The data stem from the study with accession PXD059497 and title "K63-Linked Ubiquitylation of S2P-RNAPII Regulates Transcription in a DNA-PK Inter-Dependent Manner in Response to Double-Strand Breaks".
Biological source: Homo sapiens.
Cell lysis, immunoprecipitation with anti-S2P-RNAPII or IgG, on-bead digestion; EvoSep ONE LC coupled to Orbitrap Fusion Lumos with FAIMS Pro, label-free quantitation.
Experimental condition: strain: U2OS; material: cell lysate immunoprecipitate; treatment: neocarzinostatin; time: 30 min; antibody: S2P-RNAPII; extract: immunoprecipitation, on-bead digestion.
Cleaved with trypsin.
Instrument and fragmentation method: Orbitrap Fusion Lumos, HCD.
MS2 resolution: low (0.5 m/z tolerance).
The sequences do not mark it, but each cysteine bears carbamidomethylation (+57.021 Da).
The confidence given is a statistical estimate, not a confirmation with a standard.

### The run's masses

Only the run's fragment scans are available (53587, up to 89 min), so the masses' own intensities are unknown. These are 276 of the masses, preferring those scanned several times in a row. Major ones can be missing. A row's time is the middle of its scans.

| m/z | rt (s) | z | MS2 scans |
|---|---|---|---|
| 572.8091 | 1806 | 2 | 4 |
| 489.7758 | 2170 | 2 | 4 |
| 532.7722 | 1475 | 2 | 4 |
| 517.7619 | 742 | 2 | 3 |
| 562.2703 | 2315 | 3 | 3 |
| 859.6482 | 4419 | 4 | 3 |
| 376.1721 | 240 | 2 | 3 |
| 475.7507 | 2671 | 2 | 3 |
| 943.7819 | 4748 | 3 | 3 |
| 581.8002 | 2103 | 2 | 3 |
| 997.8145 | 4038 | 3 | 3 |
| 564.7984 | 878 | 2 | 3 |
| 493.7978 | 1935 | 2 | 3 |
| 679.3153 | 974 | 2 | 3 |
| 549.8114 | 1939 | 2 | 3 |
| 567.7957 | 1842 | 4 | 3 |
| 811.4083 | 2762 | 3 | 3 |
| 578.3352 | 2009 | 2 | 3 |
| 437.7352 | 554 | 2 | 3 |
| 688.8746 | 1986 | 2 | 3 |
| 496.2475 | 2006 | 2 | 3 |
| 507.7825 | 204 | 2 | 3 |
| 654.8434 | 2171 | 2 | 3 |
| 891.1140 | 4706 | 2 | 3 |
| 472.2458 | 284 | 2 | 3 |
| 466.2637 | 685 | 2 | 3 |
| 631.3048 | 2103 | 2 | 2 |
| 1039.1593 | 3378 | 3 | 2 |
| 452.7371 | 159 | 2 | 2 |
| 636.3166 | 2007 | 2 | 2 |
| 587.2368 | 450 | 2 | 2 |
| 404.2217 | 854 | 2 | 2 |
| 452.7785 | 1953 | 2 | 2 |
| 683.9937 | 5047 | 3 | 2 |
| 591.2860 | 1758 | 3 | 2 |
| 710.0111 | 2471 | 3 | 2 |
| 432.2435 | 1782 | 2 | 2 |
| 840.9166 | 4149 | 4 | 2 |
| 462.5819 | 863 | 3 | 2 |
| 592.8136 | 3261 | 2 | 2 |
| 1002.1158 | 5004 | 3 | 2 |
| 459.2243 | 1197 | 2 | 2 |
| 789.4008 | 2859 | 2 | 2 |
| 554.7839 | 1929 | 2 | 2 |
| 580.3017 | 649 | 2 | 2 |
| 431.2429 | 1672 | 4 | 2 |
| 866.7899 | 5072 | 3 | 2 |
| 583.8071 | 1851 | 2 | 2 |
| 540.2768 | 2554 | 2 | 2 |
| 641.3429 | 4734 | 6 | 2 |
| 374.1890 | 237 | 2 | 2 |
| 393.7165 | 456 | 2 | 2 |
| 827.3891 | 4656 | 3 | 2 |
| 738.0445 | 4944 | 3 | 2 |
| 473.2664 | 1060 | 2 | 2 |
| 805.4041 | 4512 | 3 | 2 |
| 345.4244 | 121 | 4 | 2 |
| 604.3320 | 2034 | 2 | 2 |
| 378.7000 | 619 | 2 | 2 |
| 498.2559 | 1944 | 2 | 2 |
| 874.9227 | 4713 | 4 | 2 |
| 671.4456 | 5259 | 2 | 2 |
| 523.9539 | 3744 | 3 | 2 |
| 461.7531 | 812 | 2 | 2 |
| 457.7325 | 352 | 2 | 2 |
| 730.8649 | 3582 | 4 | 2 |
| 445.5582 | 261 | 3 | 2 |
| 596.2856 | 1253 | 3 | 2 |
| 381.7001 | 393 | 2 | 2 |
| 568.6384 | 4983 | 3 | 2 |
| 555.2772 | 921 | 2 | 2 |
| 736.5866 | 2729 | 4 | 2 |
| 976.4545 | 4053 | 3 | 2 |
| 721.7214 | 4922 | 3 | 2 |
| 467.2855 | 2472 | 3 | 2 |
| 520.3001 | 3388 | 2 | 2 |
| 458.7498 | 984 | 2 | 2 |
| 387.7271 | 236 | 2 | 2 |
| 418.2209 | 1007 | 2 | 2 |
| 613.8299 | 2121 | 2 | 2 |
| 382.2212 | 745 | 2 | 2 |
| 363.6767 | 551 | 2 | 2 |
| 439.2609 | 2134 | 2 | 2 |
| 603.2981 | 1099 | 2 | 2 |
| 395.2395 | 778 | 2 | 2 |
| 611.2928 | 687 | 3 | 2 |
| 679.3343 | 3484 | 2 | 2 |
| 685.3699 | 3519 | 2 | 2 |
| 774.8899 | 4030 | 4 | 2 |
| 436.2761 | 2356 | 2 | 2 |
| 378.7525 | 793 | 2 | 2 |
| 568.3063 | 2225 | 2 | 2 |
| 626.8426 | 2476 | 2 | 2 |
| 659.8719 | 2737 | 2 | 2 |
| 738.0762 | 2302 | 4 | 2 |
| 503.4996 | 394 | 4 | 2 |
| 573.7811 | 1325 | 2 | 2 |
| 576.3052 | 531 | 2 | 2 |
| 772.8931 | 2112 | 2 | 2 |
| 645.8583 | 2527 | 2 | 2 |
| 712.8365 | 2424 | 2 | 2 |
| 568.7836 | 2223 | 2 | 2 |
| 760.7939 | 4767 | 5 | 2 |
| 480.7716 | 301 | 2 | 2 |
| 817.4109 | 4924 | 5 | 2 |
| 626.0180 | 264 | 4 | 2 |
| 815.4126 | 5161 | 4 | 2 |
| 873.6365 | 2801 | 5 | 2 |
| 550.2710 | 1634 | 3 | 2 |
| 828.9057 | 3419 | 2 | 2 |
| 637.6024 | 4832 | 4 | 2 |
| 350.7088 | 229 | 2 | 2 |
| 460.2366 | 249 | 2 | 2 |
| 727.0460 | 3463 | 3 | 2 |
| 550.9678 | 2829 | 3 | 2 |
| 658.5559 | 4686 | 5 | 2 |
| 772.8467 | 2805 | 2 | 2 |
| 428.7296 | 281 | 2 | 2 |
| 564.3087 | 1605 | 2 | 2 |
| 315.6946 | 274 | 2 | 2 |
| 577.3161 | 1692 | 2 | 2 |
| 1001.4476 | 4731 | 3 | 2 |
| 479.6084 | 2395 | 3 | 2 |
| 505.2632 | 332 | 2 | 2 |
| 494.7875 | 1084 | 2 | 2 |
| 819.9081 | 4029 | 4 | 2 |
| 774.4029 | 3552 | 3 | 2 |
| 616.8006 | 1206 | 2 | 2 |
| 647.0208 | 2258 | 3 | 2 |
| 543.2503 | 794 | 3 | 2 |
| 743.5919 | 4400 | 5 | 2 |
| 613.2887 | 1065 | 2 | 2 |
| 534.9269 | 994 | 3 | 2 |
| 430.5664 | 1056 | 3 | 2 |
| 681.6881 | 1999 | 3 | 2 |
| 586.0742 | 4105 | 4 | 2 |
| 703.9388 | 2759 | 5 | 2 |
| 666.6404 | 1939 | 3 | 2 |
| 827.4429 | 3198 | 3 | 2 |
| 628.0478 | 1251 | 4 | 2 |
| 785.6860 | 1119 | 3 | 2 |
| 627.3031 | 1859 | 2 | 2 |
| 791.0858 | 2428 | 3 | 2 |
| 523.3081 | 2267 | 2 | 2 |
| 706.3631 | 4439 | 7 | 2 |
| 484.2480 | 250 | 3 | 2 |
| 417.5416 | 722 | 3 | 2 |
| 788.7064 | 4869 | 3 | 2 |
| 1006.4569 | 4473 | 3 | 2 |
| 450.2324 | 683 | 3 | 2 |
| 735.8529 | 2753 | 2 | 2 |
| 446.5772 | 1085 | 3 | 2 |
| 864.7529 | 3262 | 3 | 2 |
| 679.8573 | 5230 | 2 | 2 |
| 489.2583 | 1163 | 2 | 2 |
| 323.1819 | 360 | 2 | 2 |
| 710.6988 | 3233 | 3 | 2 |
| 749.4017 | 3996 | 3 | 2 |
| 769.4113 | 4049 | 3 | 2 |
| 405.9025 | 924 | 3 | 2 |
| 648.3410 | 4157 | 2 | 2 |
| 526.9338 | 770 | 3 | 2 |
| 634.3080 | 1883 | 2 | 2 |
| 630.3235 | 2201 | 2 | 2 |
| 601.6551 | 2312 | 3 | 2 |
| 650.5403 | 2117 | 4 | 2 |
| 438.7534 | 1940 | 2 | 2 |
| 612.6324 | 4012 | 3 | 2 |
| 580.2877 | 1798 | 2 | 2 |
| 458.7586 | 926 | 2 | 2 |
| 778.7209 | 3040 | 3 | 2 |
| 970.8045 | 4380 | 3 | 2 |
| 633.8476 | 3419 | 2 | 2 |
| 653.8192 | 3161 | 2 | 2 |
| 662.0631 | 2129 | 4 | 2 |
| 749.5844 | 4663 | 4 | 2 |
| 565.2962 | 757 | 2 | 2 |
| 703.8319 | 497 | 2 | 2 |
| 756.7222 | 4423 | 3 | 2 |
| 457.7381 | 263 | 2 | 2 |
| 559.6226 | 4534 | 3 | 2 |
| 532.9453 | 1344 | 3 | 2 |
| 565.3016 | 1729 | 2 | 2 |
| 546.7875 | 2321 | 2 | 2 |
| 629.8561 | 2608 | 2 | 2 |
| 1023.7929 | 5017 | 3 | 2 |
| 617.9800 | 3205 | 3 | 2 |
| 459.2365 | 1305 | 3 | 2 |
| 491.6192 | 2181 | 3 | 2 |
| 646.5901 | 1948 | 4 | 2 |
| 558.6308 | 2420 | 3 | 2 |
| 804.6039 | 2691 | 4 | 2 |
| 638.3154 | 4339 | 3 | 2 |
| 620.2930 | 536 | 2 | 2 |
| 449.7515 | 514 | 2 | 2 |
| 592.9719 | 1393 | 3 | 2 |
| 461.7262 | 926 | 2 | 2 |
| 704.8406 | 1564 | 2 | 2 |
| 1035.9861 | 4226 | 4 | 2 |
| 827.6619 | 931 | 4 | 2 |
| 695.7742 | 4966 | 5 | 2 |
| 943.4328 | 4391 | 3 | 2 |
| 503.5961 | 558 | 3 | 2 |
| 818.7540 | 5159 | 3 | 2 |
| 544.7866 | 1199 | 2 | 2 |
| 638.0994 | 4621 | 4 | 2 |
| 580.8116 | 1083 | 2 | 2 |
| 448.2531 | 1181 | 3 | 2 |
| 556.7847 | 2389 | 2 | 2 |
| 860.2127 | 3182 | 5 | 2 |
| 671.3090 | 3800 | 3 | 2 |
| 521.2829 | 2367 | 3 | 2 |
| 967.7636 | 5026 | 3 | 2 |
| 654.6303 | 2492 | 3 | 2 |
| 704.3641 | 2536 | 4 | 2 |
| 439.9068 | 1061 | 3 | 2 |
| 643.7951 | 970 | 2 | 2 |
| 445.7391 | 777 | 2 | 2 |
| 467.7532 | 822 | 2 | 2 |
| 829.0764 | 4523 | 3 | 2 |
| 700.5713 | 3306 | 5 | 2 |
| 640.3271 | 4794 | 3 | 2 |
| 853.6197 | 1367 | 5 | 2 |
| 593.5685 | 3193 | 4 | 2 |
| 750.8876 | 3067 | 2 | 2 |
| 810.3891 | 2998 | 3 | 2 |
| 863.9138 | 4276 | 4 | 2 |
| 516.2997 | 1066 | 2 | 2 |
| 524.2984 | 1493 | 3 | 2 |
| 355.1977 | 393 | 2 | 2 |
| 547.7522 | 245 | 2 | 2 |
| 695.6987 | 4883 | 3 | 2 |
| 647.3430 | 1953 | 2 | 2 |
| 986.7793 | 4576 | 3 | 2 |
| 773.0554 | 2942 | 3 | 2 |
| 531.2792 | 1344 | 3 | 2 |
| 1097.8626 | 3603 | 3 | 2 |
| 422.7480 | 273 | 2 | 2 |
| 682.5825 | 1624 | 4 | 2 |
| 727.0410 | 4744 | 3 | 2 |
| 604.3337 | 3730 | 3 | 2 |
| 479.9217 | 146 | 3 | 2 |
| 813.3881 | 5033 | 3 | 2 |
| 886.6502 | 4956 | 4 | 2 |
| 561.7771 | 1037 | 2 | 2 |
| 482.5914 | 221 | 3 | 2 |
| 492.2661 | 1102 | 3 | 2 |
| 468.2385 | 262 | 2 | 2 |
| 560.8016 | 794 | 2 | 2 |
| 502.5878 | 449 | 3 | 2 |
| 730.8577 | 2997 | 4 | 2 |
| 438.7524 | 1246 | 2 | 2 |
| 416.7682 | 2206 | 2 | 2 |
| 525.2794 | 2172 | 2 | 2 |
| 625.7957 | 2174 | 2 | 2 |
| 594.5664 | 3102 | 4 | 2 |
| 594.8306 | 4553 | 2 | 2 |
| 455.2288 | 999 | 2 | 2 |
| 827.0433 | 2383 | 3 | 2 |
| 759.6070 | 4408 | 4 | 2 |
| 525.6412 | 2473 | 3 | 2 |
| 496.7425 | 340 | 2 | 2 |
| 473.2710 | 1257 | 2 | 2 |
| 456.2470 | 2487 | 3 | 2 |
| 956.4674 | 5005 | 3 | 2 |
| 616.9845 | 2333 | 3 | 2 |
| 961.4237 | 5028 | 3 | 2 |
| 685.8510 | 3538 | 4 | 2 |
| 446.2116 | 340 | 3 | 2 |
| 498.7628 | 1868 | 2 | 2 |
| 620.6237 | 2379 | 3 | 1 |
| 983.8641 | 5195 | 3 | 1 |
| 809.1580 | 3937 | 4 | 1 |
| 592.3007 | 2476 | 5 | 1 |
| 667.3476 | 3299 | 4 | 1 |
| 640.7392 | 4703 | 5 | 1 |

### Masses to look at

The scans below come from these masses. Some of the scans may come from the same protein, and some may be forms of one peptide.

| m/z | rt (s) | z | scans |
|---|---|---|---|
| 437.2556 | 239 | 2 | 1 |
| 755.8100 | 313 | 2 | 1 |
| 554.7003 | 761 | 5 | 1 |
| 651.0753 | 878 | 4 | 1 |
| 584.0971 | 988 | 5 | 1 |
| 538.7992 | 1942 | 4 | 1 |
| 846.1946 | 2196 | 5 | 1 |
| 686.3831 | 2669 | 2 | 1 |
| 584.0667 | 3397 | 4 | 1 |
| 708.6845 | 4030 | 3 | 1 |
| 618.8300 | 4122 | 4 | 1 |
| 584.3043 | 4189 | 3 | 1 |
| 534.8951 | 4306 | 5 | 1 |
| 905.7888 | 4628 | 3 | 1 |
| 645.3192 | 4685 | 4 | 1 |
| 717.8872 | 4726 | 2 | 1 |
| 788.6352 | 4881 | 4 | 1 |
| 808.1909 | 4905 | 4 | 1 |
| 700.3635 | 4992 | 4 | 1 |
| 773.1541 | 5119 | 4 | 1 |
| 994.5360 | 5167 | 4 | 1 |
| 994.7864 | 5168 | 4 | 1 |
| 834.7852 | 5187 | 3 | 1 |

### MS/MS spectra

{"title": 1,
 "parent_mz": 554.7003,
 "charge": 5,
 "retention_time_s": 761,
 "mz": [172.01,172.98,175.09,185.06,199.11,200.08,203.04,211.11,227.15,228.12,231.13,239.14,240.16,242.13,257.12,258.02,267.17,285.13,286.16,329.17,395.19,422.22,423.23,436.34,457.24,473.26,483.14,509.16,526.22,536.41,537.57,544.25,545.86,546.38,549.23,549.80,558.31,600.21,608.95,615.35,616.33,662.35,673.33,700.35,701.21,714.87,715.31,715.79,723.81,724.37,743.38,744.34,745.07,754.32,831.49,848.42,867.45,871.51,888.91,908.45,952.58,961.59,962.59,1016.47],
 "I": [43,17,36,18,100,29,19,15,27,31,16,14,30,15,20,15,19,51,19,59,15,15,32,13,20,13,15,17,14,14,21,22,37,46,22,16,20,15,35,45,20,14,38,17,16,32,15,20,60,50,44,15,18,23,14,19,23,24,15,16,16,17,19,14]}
Likeliest peptide: IINGIVQKQDTITEESEKQGTKPGR [very strong]
Source protein: Pre-mRNA cleavage complex 2 protein Pcf11 (PCF11, O94913)
Identified fragments:
m/z 175.09: y1 +R
m/z 329.17: y3 +PG
m/z 457.24: y4 +K
m/z 558.31: y5 +T
m/z 615.35: y6 +G
m/z 743.38: y7 +Q
m/z 871.51: y8 +K
m/z 436.34: y8^2+
m/z 544.25: y10^2+ +SE
m/z 608.95: y11^2+ +E
m/z 673.33: y12^2+ +E
m/z 723.81: y13^2+ +T
m/z 888.91: y16^2+ +DTI
m/z 952.58: y17^2+ +Q
m/z 1016.47: y18^2+ +K
m/z 227.15: b2 +II
m/z 662.35: b12^2+
m/z 199.11: a2
m/z 848.42: b8-H2O or y23^3+
m/z 616.33: y6 13C
m/z 744.34: y7 13C

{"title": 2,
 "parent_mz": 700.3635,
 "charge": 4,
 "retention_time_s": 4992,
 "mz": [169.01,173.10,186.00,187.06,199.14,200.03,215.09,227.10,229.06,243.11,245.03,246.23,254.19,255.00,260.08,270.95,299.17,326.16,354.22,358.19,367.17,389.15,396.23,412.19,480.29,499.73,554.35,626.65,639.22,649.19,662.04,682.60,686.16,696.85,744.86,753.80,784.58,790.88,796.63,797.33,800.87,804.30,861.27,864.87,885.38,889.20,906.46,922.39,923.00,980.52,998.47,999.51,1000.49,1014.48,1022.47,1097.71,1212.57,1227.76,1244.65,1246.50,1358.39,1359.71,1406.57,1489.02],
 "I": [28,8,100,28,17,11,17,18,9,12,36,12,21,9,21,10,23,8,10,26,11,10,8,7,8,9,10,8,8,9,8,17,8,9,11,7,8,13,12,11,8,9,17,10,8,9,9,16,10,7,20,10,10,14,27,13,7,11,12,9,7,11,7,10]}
Likeliest peptide: ANILEDVSLDELKNFVHAQCLELK [very strong]
Source protein: Midasin (MDN1, Q9NU22)
Identified fragments:
m/z 260.08: y2 +LK
m/z 389.15: y3 +E
m/z 861.27: y7
m/z 998.47: y8 +H
m/z 499.73: y8^2+
m/z 1097.71: y9 +V
m/z 1244.65: y10 +F
m/z 800.87: y13^2+ +LKN
m/z 864.87: y14^2+ +E
m/z 922.39: y15^2+ +D
m/z 1022.47: y17^2+ +SL
m/z 753.80: y19^3+ +DV
m/z 796.63: y20^3+ +E
m/z 186.00: b2 +AN
m/z 299.17: b3 +I
m/z 412.19: b4 +L
m/z 804.30: b21^3+
m/z 243.11: y2-NH3
m/z 980.52: y8-H2O
m/z 169.01: b2-NH3
m/z 639.22: b6-NH3
m/z 999.51: y8 13C

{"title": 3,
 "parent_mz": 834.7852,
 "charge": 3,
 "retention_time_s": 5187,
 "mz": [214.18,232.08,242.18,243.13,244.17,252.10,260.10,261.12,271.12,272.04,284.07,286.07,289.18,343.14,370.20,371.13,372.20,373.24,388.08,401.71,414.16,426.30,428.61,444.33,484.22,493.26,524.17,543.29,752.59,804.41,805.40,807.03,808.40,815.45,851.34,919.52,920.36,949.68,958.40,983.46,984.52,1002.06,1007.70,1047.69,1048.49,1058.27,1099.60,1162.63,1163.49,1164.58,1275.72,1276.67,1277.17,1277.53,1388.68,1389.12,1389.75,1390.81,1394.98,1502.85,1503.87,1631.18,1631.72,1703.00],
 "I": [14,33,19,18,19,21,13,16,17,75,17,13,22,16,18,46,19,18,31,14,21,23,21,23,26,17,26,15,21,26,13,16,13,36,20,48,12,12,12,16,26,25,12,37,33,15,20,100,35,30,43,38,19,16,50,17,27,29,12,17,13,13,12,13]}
Likeliest peptide: QCVLSTLAQLLLDKDCTVLVGR [very strong]
Source protein: Midasin (MDN1, Q9NU22)
Identified fragments:
m/z 232.08: y2 +GR
m/z 444.33: y4 +LV
m/z 543.29: y5 +V
m/z 804.41: y7 +CT
m/z 919.52: y8 +D
m/z 1047.69: y9 +K
m/z 1162.63: y10 +D
m/z 1275.72: y11 +L
m/z 1388.68: y12 +L
m/z 815.45: y14^2+ +QL
m/z 851.34: y15^2+ +A
m/z 958.40: y17^2+ +TL
m/z 1058.27: y19^2+ +LS
m/z 289.18: b2 +QC
m/z 388.08: b3 +V
m/z 214.18: y2-H2O
m/z 271.12: b2-H2O
m/z 370.20: b3-H2O
m/z 371.13: b3-NH3
m/z 484.22: b4-NH3
m/z 983.46: b9-H2O
m/z 984.52: b9-NH3
m/z 261.12: a2
m/z 272.04: b2-NH3 or y5^2+
m/z 426.30: y4-H2O or y11^3+
m/z 805.40: y7 13C
m/z 920.36: y8 13C
m/z 1163.49: y10 13C
m/z 1276.67: y11 13C

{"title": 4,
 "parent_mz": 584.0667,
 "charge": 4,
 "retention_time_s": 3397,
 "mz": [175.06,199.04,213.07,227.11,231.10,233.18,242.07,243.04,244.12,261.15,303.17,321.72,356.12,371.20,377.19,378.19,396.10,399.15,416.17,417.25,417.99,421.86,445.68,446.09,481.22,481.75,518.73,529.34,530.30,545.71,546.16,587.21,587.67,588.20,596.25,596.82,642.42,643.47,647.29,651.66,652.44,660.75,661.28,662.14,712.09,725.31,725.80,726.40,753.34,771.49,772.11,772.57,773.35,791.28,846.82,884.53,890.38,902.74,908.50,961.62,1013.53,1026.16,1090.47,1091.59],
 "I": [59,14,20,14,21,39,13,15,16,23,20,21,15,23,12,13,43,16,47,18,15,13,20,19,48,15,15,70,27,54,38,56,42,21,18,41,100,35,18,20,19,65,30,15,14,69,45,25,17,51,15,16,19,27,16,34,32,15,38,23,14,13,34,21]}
Likeliest peptide: HGERPVDVAETEELELLLKR [very strong]
Source protein: Ankyrin repeat domain-containing protein 12 (ANKRD12, Q6UB98)
Identified fragments:
m/z 175.06: y1 +R
m/z 303.17: y2 +K
m/z 416.17: y3 +L
m/z 529.34: y4 +L
m/z 642.42: y5 +L
m/z 321.72: y5^2+
m/z 771.49: y6 +E
m/z 884.53: y7 +L
m/z 1013.53: y8 +E
m/z 772.11: y13^2+
m/z 791.28: b7
m/z 396.10: b7^2+
m/z 890.38: b8 +V
m/z 445.68: b8^2+
m/z 481.22: b9^2+ +A
m/z 1090.47: b10 +E
m/z 545.71: b10^2+
m/z 596.25: b11^2+ +T
m/z 660.75: b12^2+ +E
m/z 725.31: b13^2+ +E
m/z 846.82: b15^2+ +LE
m/z 587.21: b11-H2O^2+
m/z 417.25: y3 13C
m/z 530.30: y4 13C
m/z 643.47: y5 13C
m/z 1091.59: b10 13C

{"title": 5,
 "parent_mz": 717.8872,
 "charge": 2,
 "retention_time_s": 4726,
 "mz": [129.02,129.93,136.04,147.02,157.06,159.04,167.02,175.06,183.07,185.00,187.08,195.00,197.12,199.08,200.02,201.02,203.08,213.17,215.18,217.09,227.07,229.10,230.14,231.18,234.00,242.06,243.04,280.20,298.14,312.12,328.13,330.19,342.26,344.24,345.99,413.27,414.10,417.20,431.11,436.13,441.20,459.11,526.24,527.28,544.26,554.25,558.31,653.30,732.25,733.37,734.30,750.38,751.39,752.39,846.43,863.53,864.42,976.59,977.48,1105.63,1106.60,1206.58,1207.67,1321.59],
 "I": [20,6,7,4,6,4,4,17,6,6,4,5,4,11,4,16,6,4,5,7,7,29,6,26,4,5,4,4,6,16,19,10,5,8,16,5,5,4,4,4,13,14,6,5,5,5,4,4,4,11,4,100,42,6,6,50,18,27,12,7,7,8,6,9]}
Likeliest peptide: IDTEILPSLFMR [very strong]
Source protein: Mediator of RNA polymerase II transcription subunit 16 (MED16, Q9Y2X0)
Identified fragments:
m/z 175.06: y1 +R
m/z 653.30: y5
m/z 750.38: y6 +P
m/z 863.53: y7 +L
m/z 976.59: y8 +I
m/z 1105.63: y9 +E
m/z 1206.58: y10 +T
m/z 1321.59: y11 +D
m/z 229.10: b2 +ID
m/z 330.19: b3 +T
m/z 459.11: b4 +E
m/z 157.06: y1-H2O
m/z 436.13: y3-NH3
m/z 733.37: y6-NH3
m/z 846.43: y7-NH3
m/z 312.12: b3-H2O
m/z 441.20: b4-H2O
m/z 554.25: b5-H2O
m/z 201.02: a2
m/z 431.11: a4
m/z 544.26: a5
m/z 734.30: y6-NH3 13C
m/z 751.39: y6 13C
m/z 864.42: y7 13C
m/z 977.48: y8 13C
m/z 1207.67: y10 13C

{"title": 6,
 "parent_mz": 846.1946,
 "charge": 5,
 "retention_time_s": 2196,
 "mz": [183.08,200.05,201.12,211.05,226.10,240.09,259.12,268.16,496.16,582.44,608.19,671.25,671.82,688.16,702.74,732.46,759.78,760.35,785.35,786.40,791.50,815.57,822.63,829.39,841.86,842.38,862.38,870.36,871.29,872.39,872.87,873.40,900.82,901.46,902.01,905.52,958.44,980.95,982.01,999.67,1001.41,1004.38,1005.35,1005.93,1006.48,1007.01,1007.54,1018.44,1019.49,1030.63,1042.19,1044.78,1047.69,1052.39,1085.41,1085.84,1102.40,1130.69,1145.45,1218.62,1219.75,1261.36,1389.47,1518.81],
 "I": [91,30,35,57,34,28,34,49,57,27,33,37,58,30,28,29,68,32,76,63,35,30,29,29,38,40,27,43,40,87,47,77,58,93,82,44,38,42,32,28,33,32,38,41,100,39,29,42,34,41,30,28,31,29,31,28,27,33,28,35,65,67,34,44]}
Likeliest peptide: GAAEEEQQDSGSEPRGDEDDIPLGPQSNVSLLDQHQHLK isolated at M+1 [very weak]; GAAEEEQQDSGSEPR[Deamidated]GDEDDIPLGPQSNVSLLDQHQHLK [very weak]; GAAEEEQQDSGSEPRGDEDDIPLGPQ[Deamidated]SNVSLLDQHQHLK [very weak]; GAAEEEQQDSGSEPRGDEDDIPLGPQSN[Deamidated]VSLLDQHQHLK [very weak]
Source protein: Probable ATP-dependent RNA helicase DDX41 (DDX41, Q9UJV9), if the peptide is right
Identified fragments for the leading candidate:
m/z 905.52: y7
m/z 1018.44: y8 +L
m/z 1218.62: y10 +SL
m/z 1518.81: y13 +SNV
m/z 200.05: b3 +GAA
m/z 958.44: b9
m/z 1102.40: b11 +SG
m/z 1052.39: b20^2+
m/z 702.74: y19-H2O^3+
m/z 822.63: y22-H2O^3+
m/z 872.39: b17^2+ or y15^2+
m/z 842.38: parent-H2O^5+
m/z 1019.49: y8 13C

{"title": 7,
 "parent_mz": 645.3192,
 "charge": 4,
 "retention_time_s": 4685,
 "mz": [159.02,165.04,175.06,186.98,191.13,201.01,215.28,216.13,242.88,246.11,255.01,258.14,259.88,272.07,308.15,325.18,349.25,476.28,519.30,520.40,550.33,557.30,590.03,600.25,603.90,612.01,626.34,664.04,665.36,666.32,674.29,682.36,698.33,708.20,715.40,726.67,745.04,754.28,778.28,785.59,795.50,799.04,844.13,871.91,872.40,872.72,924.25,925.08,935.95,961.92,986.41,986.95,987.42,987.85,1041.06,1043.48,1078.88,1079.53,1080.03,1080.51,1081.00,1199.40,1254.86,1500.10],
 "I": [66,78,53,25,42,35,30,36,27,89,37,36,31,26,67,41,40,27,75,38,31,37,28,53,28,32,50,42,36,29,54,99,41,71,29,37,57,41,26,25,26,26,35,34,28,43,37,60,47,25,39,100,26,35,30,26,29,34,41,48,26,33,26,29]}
Likeliest peptide: FCIWTESAFRKLDELYGTWR [very strong]
Source protein: Large ribosomal subunit protein uL4 (RPL4, P36578)
Identified fragments:
m/z 175.06: y1 +R
m/z 519.30: y4 +GTW
m/z 682.36: y5 +Y
m/z 795.50: y6 +L
m/z 871.91: y14^2+
m/z 935.95: y15^2+ +E
m/z 986.95: y16^2+ +T
m/z 1080.03: y17^2+ +W
m/z 308.15: b2 +FC
m/z 708.20: b5 +IWT
m/z 476.28: b11^3+
m/z 159.02: W immonium

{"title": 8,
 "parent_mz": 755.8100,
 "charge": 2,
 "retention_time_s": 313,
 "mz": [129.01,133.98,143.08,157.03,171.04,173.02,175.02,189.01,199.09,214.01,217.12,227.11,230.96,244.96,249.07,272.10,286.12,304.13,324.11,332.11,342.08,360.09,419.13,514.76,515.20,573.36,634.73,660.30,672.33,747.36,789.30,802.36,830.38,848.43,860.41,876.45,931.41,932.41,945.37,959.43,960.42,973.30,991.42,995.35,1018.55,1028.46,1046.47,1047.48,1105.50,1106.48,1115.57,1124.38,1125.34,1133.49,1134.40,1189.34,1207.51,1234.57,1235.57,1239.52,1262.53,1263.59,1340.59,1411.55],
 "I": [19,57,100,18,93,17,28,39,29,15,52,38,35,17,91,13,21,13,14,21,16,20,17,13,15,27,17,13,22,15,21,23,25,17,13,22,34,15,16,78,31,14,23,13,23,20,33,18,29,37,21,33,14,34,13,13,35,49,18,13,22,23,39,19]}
Likeliest peptide: VATDERSAESSEDD [very strong]
Source protein: Uncharacterized protein NKAPD1 (NKAPD1, Q6ZUT1)
Identified fragments:
m/z 133.98: y1 +D
m/z 249.07: y2 +D
m/z 995.35: y9
m/z 1124.38: y10 +E
m/z 1239.52: y11 +D
m/z 1340.59: y12 +T
m/z 1411.55: y13 +A
m/z 171.04: b2 +VA
m/z 272.10: b3 +T
m/z 672.33: b6 +DER
m/z 830.38: b8 +SA
m/z 959.43: b9 +E
m/z 1046.47: b10 +S
m/z 1133.49: b11 +S
m/z 1262.53: b12 +E
m/z 360.09: y3-H2O
m/z 1028.46: b10-H2O
m/z 1115.57: b11-H2O
m/z 143.08: a2
m/z 802.36: a8
m/z 1105.50: a11
m/z 960.42: b9 13C
m/z 1047.48: b10 13C
m/z 1125.34: y10 13C
m/z 1134.40: b11 13C

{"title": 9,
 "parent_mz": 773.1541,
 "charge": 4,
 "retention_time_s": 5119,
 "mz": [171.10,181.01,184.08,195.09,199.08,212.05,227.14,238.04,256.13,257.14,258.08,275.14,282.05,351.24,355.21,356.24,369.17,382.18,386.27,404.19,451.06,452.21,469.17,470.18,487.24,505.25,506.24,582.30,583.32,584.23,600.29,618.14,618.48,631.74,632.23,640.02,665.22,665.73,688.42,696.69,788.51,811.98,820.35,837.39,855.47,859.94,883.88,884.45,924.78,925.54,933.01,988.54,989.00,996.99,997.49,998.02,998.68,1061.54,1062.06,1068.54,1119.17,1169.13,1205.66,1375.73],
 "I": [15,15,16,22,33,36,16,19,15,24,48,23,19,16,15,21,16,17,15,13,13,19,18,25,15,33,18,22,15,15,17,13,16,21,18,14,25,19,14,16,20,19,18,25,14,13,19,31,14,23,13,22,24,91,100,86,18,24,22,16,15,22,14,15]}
Likeliest peptide: NPSTSLGPTLEPEEVVNRLMHGILTEQK [very strong]
Source protein: Estradiol 17-beta-dehydrogenase 11 (HSD17B11, Q8NBQ5)
Identified fragments:
m/z 275.14: y2 +QK
m/z 404.19: y3 +E
m/z 505.25: y4 +T
m/z 618.48: y5 +L
m/z 788.51: y7 +GI
m/z 925.54: y8 +H
m/z 884.45: y15^2+
m/z 997.49: y17^2+ +PE
m/z 665.22: y17^3+
m/z 1061.54: y18^2+ +E
m/z 811.98: y21^3+ +PTL
m/z 212.05: b2 +NP
m/z 487.24: b5 +STS
m/z 600.29: b6 +L
m/z 855.47: b9 +GPT
m/z 257.14: y2-H2O
m/z 195.09: b2-NH3
m/z 282.05: b3-NH3
m/z 382.18: b4-H2O
m/z 469.17: b5-H2O
m/z 470.18: b5-NH3
m/z 582.30: b6-H2O
m/z 837.39: b9-H2O
m/z 184.08: a2

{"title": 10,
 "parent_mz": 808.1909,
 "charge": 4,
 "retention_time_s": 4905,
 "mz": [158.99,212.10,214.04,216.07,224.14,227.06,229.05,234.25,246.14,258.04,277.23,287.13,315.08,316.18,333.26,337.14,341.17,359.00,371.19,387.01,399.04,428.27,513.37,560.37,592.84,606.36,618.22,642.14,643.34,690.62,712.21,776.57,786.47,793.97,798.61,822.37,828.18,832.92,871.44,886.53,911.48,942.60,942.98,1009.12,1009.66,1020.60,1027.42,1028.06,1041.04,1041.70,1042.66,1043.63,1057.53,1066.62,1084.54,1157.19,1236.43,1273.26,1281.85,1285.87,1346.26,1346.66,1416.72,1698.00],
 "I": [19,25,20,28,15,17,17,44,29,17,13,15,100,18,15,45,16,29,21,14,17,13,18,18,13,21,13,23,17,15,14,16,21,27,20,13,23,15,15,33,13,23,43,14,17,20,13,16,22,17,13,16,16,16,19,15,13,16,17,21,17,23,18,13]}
Likeliest peptide: GPCIIYNEDNGIIKAFRNIPGITLLNVSK [very strong]
Source protein: Large ribosomal subunit protein uL4 (RPL4, P36578)
Identified fragments:
m/z 234.25: y2 +SK
m/z 333.26: y3 +V
m/z 224.14: y4^2+ +N
m/z 560.37: y5 +L
m/z 337.14: y6^2+ +L
m/z 1041.70: y10
m/z 786.47: y14^2+
m/z 822.37: y15^2+ +A
m/z 886.53: y16^2+ +K
m/z 942.98: y17^2+ +I
m/z 1028.06: y19^2+ +GI
m/z 1084.54: y20^2+ +N
m/z 315.08: b3 +GPC
m/z 428.27: b4 +I
m/z 1346.66: b12
m/z 287.13: a3
m/z 513.37: a5
m/z 1042.66: y10 13C

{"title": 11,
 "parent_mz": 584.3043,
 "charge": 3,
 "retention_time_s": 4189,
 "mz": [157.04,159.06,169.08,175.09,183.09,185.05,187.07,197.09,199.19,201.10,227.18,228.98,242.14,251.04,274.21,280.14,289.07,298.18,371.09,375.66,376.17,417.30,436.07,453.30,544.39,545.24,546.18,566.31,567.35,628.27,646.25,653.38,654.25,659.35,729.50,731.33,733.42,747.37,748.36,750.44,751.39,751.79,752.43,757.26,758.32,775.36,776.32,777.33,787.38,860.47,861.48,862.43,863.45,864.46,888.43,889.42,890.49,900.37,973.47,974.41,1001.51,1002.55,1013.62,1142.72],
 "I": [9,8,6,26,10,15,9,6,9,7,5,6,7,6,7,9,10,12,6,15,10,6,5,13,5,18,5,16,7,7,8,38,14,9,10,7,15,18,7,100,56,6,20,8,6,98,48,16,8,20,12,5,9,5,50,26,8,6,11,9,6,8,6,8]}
Against scan 5, the neutral mass is about 316.13 Da heavier. Shared peaks include scan 5's y1, y5, y6 and y7. Shifted by that mass: that scan's b2 to 545.24 (b4 here), b3 to 646.25 (b5 here), b4 to 775.36 (b6 here).
Likeliest peptide: CRIDTEILPSLFMR [very strong]
Source protein: Mediator of RNA polymerase II transcription subunit 16 (MED16, Q9Y2X0)
Identified fragments:
m/z 175.09: y1 +R
m/z 453.30: y3 +FM
m/z 227.18: y3^2+
m/z 566.31: y4 +L
m/z 653.38: y5 +S
m/z 750.44: y6 +P
m/z 375.66: y6^2+
m/z 863.45: y7 +L
m/z 159.06: b2^2+ +CR
m/z 545.24: b4 +ID
m/z 646.25: b5 +T
m/z 775.36: b6 +E
m/z 888.43: b7 +I
m/z 1001.51: b8 +L
m/z 157.04: y1-H2O
m/z 733.42: y6-NH3
m/z 544.39: y9-H2O^2+
m/z 628.27: b5-H2O
m/z 757.26: b6-H2O
m/z 747.37: a6
m/z 289.07: a2 or y2-NH3
m/z 546.18: b4 13C
m/z 567.35: y4 13C
m/z 654.25: y5 13C
m/z 751.39: y6 13C
m/z 776.32: b6 13C
m/z 864.46: y7 13C
m/z 889.42: b7 13C

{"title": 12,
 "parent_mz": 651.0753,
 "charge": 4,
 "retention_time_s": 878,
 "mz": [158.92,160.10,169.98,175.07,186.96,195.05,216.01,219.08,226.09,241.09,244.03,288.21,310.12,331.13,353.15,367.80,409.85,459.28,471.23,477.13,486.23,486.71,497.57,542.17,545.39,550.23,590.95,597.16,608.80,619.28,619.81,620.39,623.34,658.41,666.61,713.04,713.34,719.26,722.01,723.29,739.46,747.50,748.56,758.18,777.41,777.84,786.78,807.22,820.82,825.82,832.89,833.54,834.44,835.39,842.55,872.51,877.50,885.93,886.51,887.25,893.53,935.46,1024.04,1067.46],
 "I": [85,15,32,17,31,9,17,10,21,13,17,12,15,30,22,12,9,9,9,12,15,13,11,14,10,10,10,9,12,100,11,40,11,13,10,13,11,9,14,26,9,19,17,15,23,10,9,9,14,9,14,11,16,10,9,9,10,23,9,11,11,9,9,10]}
Likeliest peptide: SGWEENKSLQQVDEHSKPPHLR [very strong]
Source protein: Pre-mRNA cleavage complex 2 protein Pcf11 (PCF11, O94913)
Identified fragments:
m/z 175.07: y1 +R
m/z 288.21: y2 +L
m/z 619.28: y5 +PPH
m/z 310.12: y5^2+
m/z 747.50: y6 +K
m/z 834.44: y7 +S
m/z 486.23: y8^2+ +H
m/z 722.01: y12^2+
m/z 842.55: y14^2+ +LQ
m/z 885.93: y15^2+ +S
m/z 331.13: b3 +SGW
m/z 158.92: W immonium
m/z 835.39: y7 13C

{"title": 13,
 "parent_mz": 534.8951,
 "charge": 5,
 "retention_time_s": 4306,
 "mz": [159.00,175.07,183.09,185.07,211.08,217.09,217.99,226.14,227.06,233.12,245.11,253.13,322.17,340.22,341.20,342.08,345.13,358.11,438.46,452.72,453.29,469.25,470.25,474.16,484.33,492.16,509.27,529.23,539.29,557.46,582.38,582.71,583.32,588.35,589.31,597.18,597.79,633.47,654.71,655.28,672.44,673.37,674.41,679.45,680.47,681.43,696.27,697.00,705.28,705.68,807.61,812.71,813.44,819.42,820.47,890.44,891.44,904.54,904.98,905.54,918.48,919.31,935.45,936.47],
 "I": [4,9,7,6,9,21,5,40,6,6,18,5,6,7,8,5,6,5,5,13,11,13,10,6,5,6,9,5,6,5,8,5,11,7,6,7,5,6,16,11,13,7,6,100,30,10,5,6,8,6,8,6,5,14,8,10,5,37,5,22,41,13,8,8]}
Likeliest peptide: LRAESDFVKFDTPFLPKPLFFR [very strong]
Source protein: Ribosomal RNA processing protein 1 homolog B (RRP1B, Q14684)
Identified fragments:
m/z 175.07: y1 +R
m/z 322.17: y2 +F
m/z 469.25: y3 +F
m/z 582.38: y4 +L
m/z 679.45: y5 +P
m/z 340.22: y5^2+
m/z 807.61: y6 +K
m/z 904.54: y7 +P
m/z 452.72: y7^2+
m/z 509.27: y8^2+ +L
m/z 341.20: b3 +LRA
m/z 557.46: b5 +ES
m/z 672.44: b6 +D
m/z 819.42: b7 +F
m/z 918.48: b8 +V
m/z 654.71: b11^2+ +KFD
m/z 705.28: b12^2+ +T
m/z 253.13: b2-NH3
m/z 453.29: b4-NH3
m/z 539.29: b5-H2O
m/z 890.44: a8
m/z 673.37: b6 13C
m/z 680.47: y5 13C
m/z 820.47: b7 13C
m/z 919.31: b8 13C

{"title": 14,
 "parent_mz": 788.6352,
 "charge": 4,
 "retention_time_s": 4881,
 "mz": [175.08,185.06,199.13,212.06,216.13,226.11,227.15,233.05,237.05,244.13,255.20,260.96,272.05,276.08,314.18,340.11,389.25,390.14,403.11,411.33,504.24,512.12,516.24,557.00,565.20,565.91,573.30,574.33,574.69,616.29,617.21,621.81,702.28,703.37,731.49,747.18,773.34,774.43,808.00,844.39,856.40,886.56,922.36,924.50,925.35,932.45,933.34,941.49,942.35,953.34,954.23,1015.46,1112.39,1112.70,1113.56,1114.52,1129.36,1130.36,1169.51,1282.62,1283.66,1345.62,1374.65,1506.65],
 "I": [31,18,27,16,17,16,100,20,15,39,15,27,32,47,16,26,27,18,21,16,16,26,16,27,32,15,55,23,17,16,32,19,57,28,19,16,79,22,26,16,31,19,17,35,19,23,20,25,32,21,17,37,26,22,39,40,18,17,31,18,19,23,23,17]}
Likeliest peptide: QRDSEMGQQSLLFQIDYPEIAEGIMPR [very strong]
Source protein: Splicing factor 3A subunit 2 (SF3A2, Q15428)
Identified fragments:
m/z 175.08: y1 +R
m/z 272.05: y2 +P
m/z 403.11: y3 +M
m/z 516.24: y4 +I
m/z 573.30: y5 +G
m/z 702.28: y6 +E
m/z 773.34: y7 +A
m/z 886.56: y8 +I
m/z 1015.46: y9 +E
m/z 1112.39: y10 +P
m/z 557.00: y10^2+
m/z 244.13: b4^2+
m/z 616.29: b5 +E
m/z 747.18: b6 +M
m/z 932.45: b8 +GQ
m/z 574.69: b10^2+ +QS
m/z 1129.36: b10-H2O
m/z 1345.62: a12
m/z 703.37: y6 13C
m/z 774.43: y7 13C

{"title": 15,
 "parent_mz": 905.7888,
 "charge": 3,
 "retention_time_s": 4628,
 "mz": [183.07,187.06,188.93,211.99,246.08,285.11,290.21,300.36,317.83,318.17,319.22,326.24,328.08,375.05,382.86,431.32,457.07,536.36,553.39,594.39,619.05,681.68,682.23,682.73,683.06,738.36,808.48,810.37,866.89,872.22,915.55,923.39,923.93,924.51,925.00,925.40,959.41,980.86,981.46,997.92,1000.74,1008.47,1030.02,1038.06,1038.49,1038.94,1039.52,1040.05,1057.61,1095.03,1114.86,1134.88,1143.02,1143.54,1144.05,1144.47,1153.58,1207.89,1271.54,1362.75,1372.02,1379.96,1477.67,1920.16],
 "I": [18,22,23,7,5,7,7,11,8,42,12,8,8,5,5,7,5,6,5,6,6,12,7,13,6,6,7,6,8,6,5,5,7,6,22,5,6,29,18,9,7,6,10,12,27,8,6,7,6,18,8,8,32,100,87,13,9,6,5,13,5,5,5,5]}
Likeliest peptide: MGELPLDINIQEPRWDQSTFLGR [very strong]
Source protein: Sideroflexin-3 (SFXN3, Q9BWM7)
Identified fragments:
m/z 808.48: y7
m/z 923.39: y8 +D
m/z 1362.75: y11 +PRW
m/z 681.68: y11^2+
m/z 810.37: y13^2+ +QE
m/z 866.89: y14^2+ +I
m/z 923.93: y15^2+ +N
m/z 980.86: y16^2+ +I
m/z 1038.49: y17^2+ +D
m/z 1095.03: y18^2+ +L
m/z 1143.54: y19^2+ +P
m/z 188.93: b2 +MG
m/z 318.17: b3 +E
m/z 431.32: b4 +L
m/z 738.36: b7-H2O
m/z 290.21: a3

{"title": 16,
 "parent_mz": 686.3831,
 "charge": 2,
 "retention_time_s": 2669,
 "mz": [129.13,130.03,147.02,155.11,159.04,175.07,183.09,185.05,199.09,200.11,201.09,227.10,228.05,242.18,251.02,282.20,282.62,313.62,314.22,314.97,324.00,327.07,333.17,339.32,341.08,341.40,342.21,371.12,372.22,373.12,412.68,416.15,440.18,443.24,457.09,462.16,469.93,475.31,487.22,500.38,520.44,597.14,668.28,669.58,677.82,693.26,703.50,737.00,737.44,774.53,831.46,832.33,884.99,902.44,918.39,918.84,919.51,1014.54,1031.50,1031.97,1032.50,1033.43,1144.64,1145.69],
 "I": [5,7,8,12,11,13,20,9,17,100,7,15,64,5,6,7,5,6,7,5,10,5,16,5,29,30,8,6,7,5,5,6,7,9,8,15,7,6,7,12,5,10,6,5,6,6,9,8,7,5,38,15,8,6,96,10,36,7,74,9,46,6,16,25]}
Likeliest peptide: NLLLSGAQLEASR [very strong]
Source protein: Sideroflexin-3 (SFXN3, Q9BWM7)
Identified fragments:
m/z 175.07: y1 +R
m/z 333.17: y3 +AS
m/z 462.16: y4 +E
m/z 703.50: y6 +QL
m/z 774.53: y7 +A
m/z 831.46: y8 +G
m/z 416.15: y8^2+
m/z 918.39: y9 +S
m/z 1031.50: y10 +L
m/z 1144.64: y11 +L
m/z 228.05: b2 +NL
m/z 341.40: b3 +L
m/z 1014.54: y10-NH3
m/z 324.00: b3-NH3
m/z 200.11: a2
m/z 832.33: y8 13C

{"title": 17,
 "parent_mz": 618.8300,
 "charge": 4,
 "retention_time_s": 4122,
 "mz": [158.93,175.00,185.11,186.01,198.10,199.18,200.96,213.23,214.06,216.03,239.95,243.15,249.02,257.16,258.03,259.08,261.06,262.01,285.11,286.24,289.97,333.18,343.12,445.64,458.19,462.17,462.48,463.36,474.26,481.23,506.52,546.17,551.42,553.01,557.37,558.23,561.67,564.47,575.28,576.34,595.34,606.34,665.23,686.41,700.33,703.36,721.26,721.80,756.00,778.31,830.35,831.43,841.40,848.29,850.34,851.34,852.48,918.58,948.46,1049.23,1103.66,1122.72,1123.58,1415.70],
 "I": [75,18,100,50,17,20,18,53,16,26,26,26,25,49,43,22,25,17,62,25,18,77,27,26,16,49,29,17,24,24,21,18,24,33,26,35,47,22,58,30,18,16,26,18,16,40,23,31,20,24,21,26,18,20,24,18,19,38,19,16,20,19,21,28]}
Against scan 16, the neutral mass is about 1100.54 Da heavier. Recurring here: scan 16's y1, y3, y4, y6, y8 and y9.
Likeliest peptide: HFFTVTDPRNLLLSGAQLEASR [very strong]
Source protein: Sideroflexin-3 (SFXN3, Q9BWM7)
Identified fragments:
m/z 175.00: y1 +R
m/z 333.18: y3 +AS
m/z 462.17: y4 +E
m/z 575.28: y5 +L
m/z 703.36: y6 +Q
m/z 831.43: y8 +GA
m/z 918.58: y9 +S
m/z 686.41: y13^2+
m/z 285.11: b2 +HF
m/z 848.29: b7
m/z 551.42: b9^2+ +PR
m/z 721.80: b12^2+ +NLL
m/z 778.31: b13^2+ +L
m/z 850.34: b15^2+ +SG
m/z 557.37: y5-H2O
m/z 558.23: y5-NH3
m/z 830.35: b7-H2O
m/z 257.16: a2
m/z 841.40: b15-NH3^2+ or b15-H2O^2+

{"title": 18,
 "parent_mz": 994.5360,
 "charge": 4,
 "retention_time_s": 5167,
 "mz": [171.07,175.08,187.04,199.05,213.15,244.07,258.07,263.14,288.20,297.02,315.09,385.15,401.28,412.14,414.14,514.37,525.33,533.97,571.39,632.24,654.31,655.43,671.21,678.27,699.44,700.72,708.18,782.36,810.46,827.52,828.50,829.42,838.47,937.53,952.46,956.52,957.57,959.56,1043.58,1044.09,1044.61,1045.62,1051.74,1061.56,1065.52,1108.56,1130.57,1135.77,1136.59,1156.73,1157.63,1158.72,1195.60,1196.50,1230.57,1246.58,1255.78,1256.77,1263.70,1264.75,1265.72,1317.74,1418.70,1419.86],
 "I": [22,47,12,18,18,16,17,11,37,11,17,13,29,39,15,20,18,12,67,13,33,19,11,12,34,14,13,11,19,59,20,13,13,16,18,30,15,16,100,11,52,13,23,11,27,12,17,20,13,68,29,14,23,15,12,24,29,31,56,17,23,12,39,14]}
Likeliest peptide: VVKGEKSFFLQPGEQLEQGIQDVYVLSEQQGLLLR [very strong]
Source protein: Major vault protein (MVP, Q14764)
Identified fragments:
m/z 175.08: y1 +R
m/z 288.20: y2 +L
m/z 401.28: y3 +L
m/z 514.37: y4 +L
m/z 571.39: y5 +G
m/z 699.44: y6 +Q
m/z 827.52: y7 +Q
m/z 956.52: y8 +E
m/z 1043.58: y9 +S
m/z 1156.73: y10 +L
m/z 1255.78: y11 +V
m/z 1418.70: y12 +Y
m/z 937.53: y16^2+
m/z 199.05: b2 +VV
m/z 1263.70: b11
m/z 1051.74: b19^2+
m/z 1108.56: b20^2+ +I
m/z 810.46: y7-NH3
m/z 1246.58: b11-NH3
m/z 171.07: a2
m/z 1135.77: b10 or b30^3+
m/z 828.50: y7 13C
m/z 957.57: y8 13C
m/z 1157.63: y10 13C
m/z 1264.75: b11 13C
m/z 1419.86: y12 13C

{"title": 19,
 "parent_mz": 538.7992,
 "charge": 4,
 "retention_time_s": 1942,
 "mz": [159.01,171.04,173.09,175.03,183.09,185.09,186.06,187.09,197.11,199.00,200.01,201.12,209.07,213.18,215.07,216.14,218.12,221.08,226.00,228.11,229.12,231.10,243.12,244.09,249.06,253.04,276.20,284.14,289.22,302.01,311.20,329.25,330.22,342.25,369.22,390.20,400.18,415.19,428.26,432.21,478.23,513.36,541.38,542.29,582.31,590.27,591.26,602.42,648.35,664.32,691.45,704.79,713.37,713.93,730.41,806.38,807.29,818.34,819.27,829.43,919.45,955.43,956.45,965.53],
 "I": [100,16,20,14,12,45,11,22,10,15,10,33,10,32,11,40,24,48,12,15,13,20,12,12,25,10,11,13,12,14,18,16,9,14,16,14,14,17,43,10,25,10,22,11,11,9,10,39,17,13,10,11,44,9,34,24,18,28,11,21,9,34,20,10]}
Likeliest peptide: SKLVLWDINKHGLEETAAK [very strong]
Source protein: Estradiol 17-beta-dehydrogenase 11 (HSD17B11, Q8NBQ5)
Identified fragments:
m/z 218.12: y2 +AK
m/z 289.22: y3 +A
m/z 390.20: y4 +T
m/z 648.35: y6 +EE
m/z 818.34: y8 +GL
m/z 955.43: y9 +H
m/z 713.37: y13^2+
m/z 806.38: y14^2+ +W
m/z 216.14: b2 +SK
m/z 329.25: b3 +L
m/z 428.26: b4 +V
m/z 541.38: b5 +L
m/z 201.12: y2-NH3
m/z 311.20: b3-H2O
m/z 513.36: a5
m/z 478.23: y9^2+ or b8^2+
m/z 159.01: W immonium
m/z 819.27: y8 13C
m/z 956.45: y9 13C

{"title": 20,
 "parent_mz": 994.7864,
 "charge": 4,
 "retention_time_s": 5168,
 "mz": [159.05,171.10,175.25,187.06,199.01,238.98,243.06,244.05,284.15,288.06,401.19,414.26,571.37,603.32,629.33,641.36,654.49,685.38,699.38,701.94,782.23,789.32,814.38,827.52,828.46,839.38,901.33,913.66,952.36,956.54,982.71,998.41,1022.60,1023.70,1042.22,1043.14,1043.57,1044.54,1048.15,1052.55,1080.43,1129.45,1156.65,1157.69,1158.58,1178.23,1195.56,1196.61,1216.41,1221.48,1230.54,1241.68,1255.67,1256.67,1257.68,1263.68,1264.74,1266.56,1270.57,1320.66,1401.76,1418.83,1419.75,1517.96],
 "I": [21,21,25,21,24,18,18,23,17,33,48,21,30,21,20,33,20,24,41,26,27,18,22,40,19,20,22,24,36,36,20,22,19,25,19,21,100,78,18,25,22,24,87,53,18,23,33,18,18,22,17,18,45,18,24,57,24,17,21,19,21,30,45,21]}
Likeliest peptide: VVKGEKSFFLQPGEQLEQGIQDVYVLSEQQGLLLR isolated at M+1 [very strong]
Source protein: Major vault protein (MVP, Q14764)
Identified fragments:
m/z 288.06: y2 +LR
m/z 401.19: y3 +L
m/z 571.37: y5 +GL
m/z 699.38: y6 +Q
m/z 827.52: y7 +Q
m/z 414.26: y7^2+
m/z 956.54: y8 +E
m/z 1043.57: y9 +S
m/z 1156.65: y10 +L
m/z 1255.67: y11 +V
m/z 1418.83: y12 +Y
m/z 1517.96: y13 +V
m/z 199.01: b2 +VV
m/z 641.36: b6
m/z 1022.60: b9 +SFF
m/z 1263.68: b11 +LQ
m/z 171.10: a2
m/z 828.46: y7 13C
m/z 1044.54: y9 13C
m/z 1157.69: y10 13C
m/z 1256.67: y11 13C
m/z 1264.74: b11 13C

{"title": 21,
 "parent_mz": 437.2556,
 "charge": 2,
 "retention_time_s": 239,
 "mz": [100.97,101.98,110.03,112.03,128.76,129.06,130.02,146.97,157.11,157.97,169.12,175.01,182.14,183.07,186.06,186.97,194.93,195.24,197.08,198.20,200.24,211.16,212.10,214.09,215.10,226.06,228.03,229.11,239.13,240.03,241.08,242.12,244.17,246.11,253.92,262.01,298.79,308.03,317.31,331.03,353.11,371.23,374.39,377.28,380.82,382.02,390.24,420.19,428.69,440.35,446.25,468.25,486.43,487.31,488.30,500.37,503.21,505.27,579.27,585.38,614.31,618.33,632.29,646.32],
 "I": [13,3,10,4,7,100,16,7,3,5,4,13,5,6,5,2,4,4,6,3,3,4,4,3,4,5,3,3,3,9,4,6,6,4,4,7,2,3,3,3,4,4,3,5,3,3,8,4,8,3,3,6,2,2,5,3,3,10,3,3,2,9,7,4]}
Likeliest peptide: unknown

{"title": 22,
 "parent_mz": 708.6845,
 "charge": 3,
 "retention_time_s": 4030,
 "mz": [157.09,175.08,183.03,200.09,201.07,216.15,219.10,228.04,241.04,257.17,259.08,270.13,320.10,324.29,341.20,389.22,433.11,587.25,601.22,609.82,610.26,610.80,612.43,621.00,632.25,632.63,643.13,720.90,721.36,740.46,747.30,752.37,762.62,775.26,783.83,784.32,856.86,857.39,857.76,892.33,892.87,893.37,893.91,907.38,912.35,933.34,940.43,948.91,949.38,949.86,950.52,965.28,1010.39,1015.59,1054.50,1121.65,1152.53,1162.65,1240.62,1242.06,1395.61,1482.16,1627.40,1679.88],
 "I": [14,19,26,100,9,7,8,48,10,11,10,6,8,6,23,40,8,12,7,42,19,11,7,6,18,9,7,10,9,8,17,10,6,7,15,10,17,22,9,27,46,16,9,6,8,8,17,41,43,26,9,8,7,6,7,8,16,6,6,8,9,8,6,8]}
Likeliest peptide: NLIAFTMDLRSDDQDLTR [very strong]
Source protein: Mediator of RNA polymerase II transcription subunit 16 (MED16, Q9Y2X0)
Identified fragments:
m/z 175.08: y1 +R
m/z 389.22: y3 +LT
m/z 632.25: y5 +QD
m/z 747.30: y6 +D
m/z 949.38: y8 +SD
m/z 609.82: y10^2+ +LR
m/z 783.83: y13^2+ +TMD
m/z 857.39: y14^2+ +F
m/z 892.87: y15^2+ +A
m/z 948.91: y16^2+ +I
m/z 228.04: b2 +NL
m/z 341.20: b3 +I
m/z 157.09: y1-H2O
m/z 259.08: y2-NH3
m/z 324.29: b3-NH3
m/z 200.09: a2
m/z 940.43: y16-NH3^2+ or y16-H2O^2+

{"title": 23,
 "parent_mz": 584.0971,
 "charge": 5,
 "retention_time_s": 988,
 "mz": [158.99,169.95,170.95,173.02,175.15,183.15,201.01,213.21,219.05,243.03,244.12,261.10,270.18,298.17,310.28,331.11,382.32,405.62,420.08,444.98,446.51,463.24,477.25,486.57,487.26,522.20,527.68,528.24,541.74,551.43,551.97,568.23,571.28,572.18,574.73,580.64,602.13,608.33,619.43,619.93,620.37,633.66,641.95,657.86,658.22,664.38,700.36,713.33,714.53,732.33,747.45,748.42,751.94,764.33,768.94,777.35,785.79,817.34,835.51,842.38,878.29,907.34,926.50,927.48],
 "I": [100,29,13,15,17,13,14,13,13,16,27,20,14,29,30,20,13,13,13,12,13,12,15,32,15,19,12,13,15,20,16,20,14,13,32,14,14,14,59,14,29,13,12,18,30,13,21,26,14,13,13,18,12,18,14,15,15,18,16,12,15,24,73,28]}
Likeliest peptide: WKSGWEENKSLQQVDEHSKPPHLR isolated at M+1 [very strong]
Source protein: Pre-mRNA cleavage complex 2 protein Pcf11 (PCF11, O94913)
Identified fragments:
m/z 175.15: y1 +R
m/z 522.20: y4 +PHL
m/z 619.43: y5 +P
m/z 747.45: y6 +K
m/z 486.57: y8^2+ +HS
m/z 270.18: y2-H2O
m/z 298.17: b2-NH3
m/z 580.64: parent-H2O^5+
m/z 158.99: W immonium

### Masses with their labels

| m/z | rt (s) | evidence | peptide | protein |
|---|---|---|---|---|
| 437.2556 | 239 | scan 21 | unlabelled | - |
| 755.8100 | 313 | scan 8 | VATDERSAESSEDD | NKAPD1 |
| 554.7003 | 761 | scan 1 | IINGIVQKQDTITEESEKQGTKPGR | PCF11 |
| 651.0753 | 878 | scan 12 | SGWEENKSLQQVDEHSKPPHLR | PCF11 |
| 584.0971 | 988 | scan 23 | WKSGWEENKSLQQVDEHSKPPHLR isolated at M+1 | PCF11 |
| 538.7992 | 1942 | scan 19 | SKLVLWDINKHGLEETAAK | HSD17B11 |
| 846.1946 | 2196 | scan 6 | GAAEEEQQDSGSEPRGDEDDIPLGPQSNVSLLDQHQHLK isolated at M+1 (only a guess) | DDX41, if the peptide is right |
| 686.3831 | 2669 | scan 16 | NLLLSGAQLEASR | SFXN3 |
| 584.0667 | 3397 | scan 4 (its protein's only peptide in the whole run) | HGERPVDVAETEELELLLKR | ANKRD12 (rests on one peptide) |
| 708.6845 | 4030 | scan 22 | NLIAFTMDLRSDDQDLTR | MED16 |
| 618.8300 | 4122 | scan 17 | HFFTVTDPRNLLLSGAQLEASR | SFXN3 |
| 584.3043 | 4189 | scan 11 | CRIDTEILPSLFMR | MED16 |
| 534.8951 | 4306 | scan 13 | LRAESDFVKFDTPFLPKPLFFR | RRP1B |
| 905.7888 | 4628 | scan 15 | MGELPLDINIQEPRWDQSTFLGR | SFXN3 |
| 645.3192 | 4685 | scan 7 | FCIWTESAFRKLDELYGTWR | RPL4 |
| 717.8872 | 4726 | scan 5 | IDTEILPSLFMR | MED16 |
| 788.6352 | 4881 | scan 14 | QRDSEMGQQSLLFQIDYPEIAEGIMPR | SF3A2 |
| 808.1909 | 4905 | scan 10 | GPCIIYNEDNGIIKAFRNIPGITLLNVSK | RPL4 |
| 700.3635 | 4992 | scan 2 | ANILEDVSLDELKNFVHAQCLELK | MDN1 |
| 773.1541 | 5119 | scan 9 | NPSTSLGPTLEPEEVVNRLMHGILTEQK | HSD17B11 |
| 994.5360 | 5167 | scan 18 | VVKGEKSFFLQPGEQLEQGIQDVYVLSEQQGLLLR | MVP |
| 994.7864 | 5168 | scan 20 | VVKGEKSFFLQPGEQLEQGIQDVYVLSEQQGLLLR isolated at M+1 | MVP |
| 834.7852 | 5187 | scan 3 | QCVLSTLAQLLLDKDCTVLVGR | MDN1 |

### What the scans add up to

- Scans 1, 12 and 23: 3 peptides of Pre-mRNA cleavage complex 2 protein Pcf11 (PCF11, O94913). These scans cover residues 449-473 and 597-620 of its 1555 residues.
- Scans 2 and 3: 2 peptides of Midasin (MDN1, Q9NU22). These scans cover residues 42-63 and 2871-2894 of its 5596 residues.
- Scans 5, 11 and 22: 3 peptides of Mediator of RNA polymerase II transcription subunit 16 (MED16, Q9Y2X0). These scans cover residues 43-60 and 253-266 of its 877 residues.
- Scans 7 and 10: 2 peptides of Large ribosomal subunit protein uL4 (RPL4, P36578). These scans cover residues 206-234 and 249-268 of its 427 residues.
- Scans 9 and 19: 2 peptides of Estradiol 17-beta-dehydrogenase 11 (HSD17B11, Q8NBQ5). These scans cover residues 61-79 and 228-255 of its 300 residues.
- Scans 15, 16 and 17: 3 peptides of Sideroflexin-3 (SFXN3, Q9BWM7). These scans cover residues 1-23 and 26-47 of its 321 residues.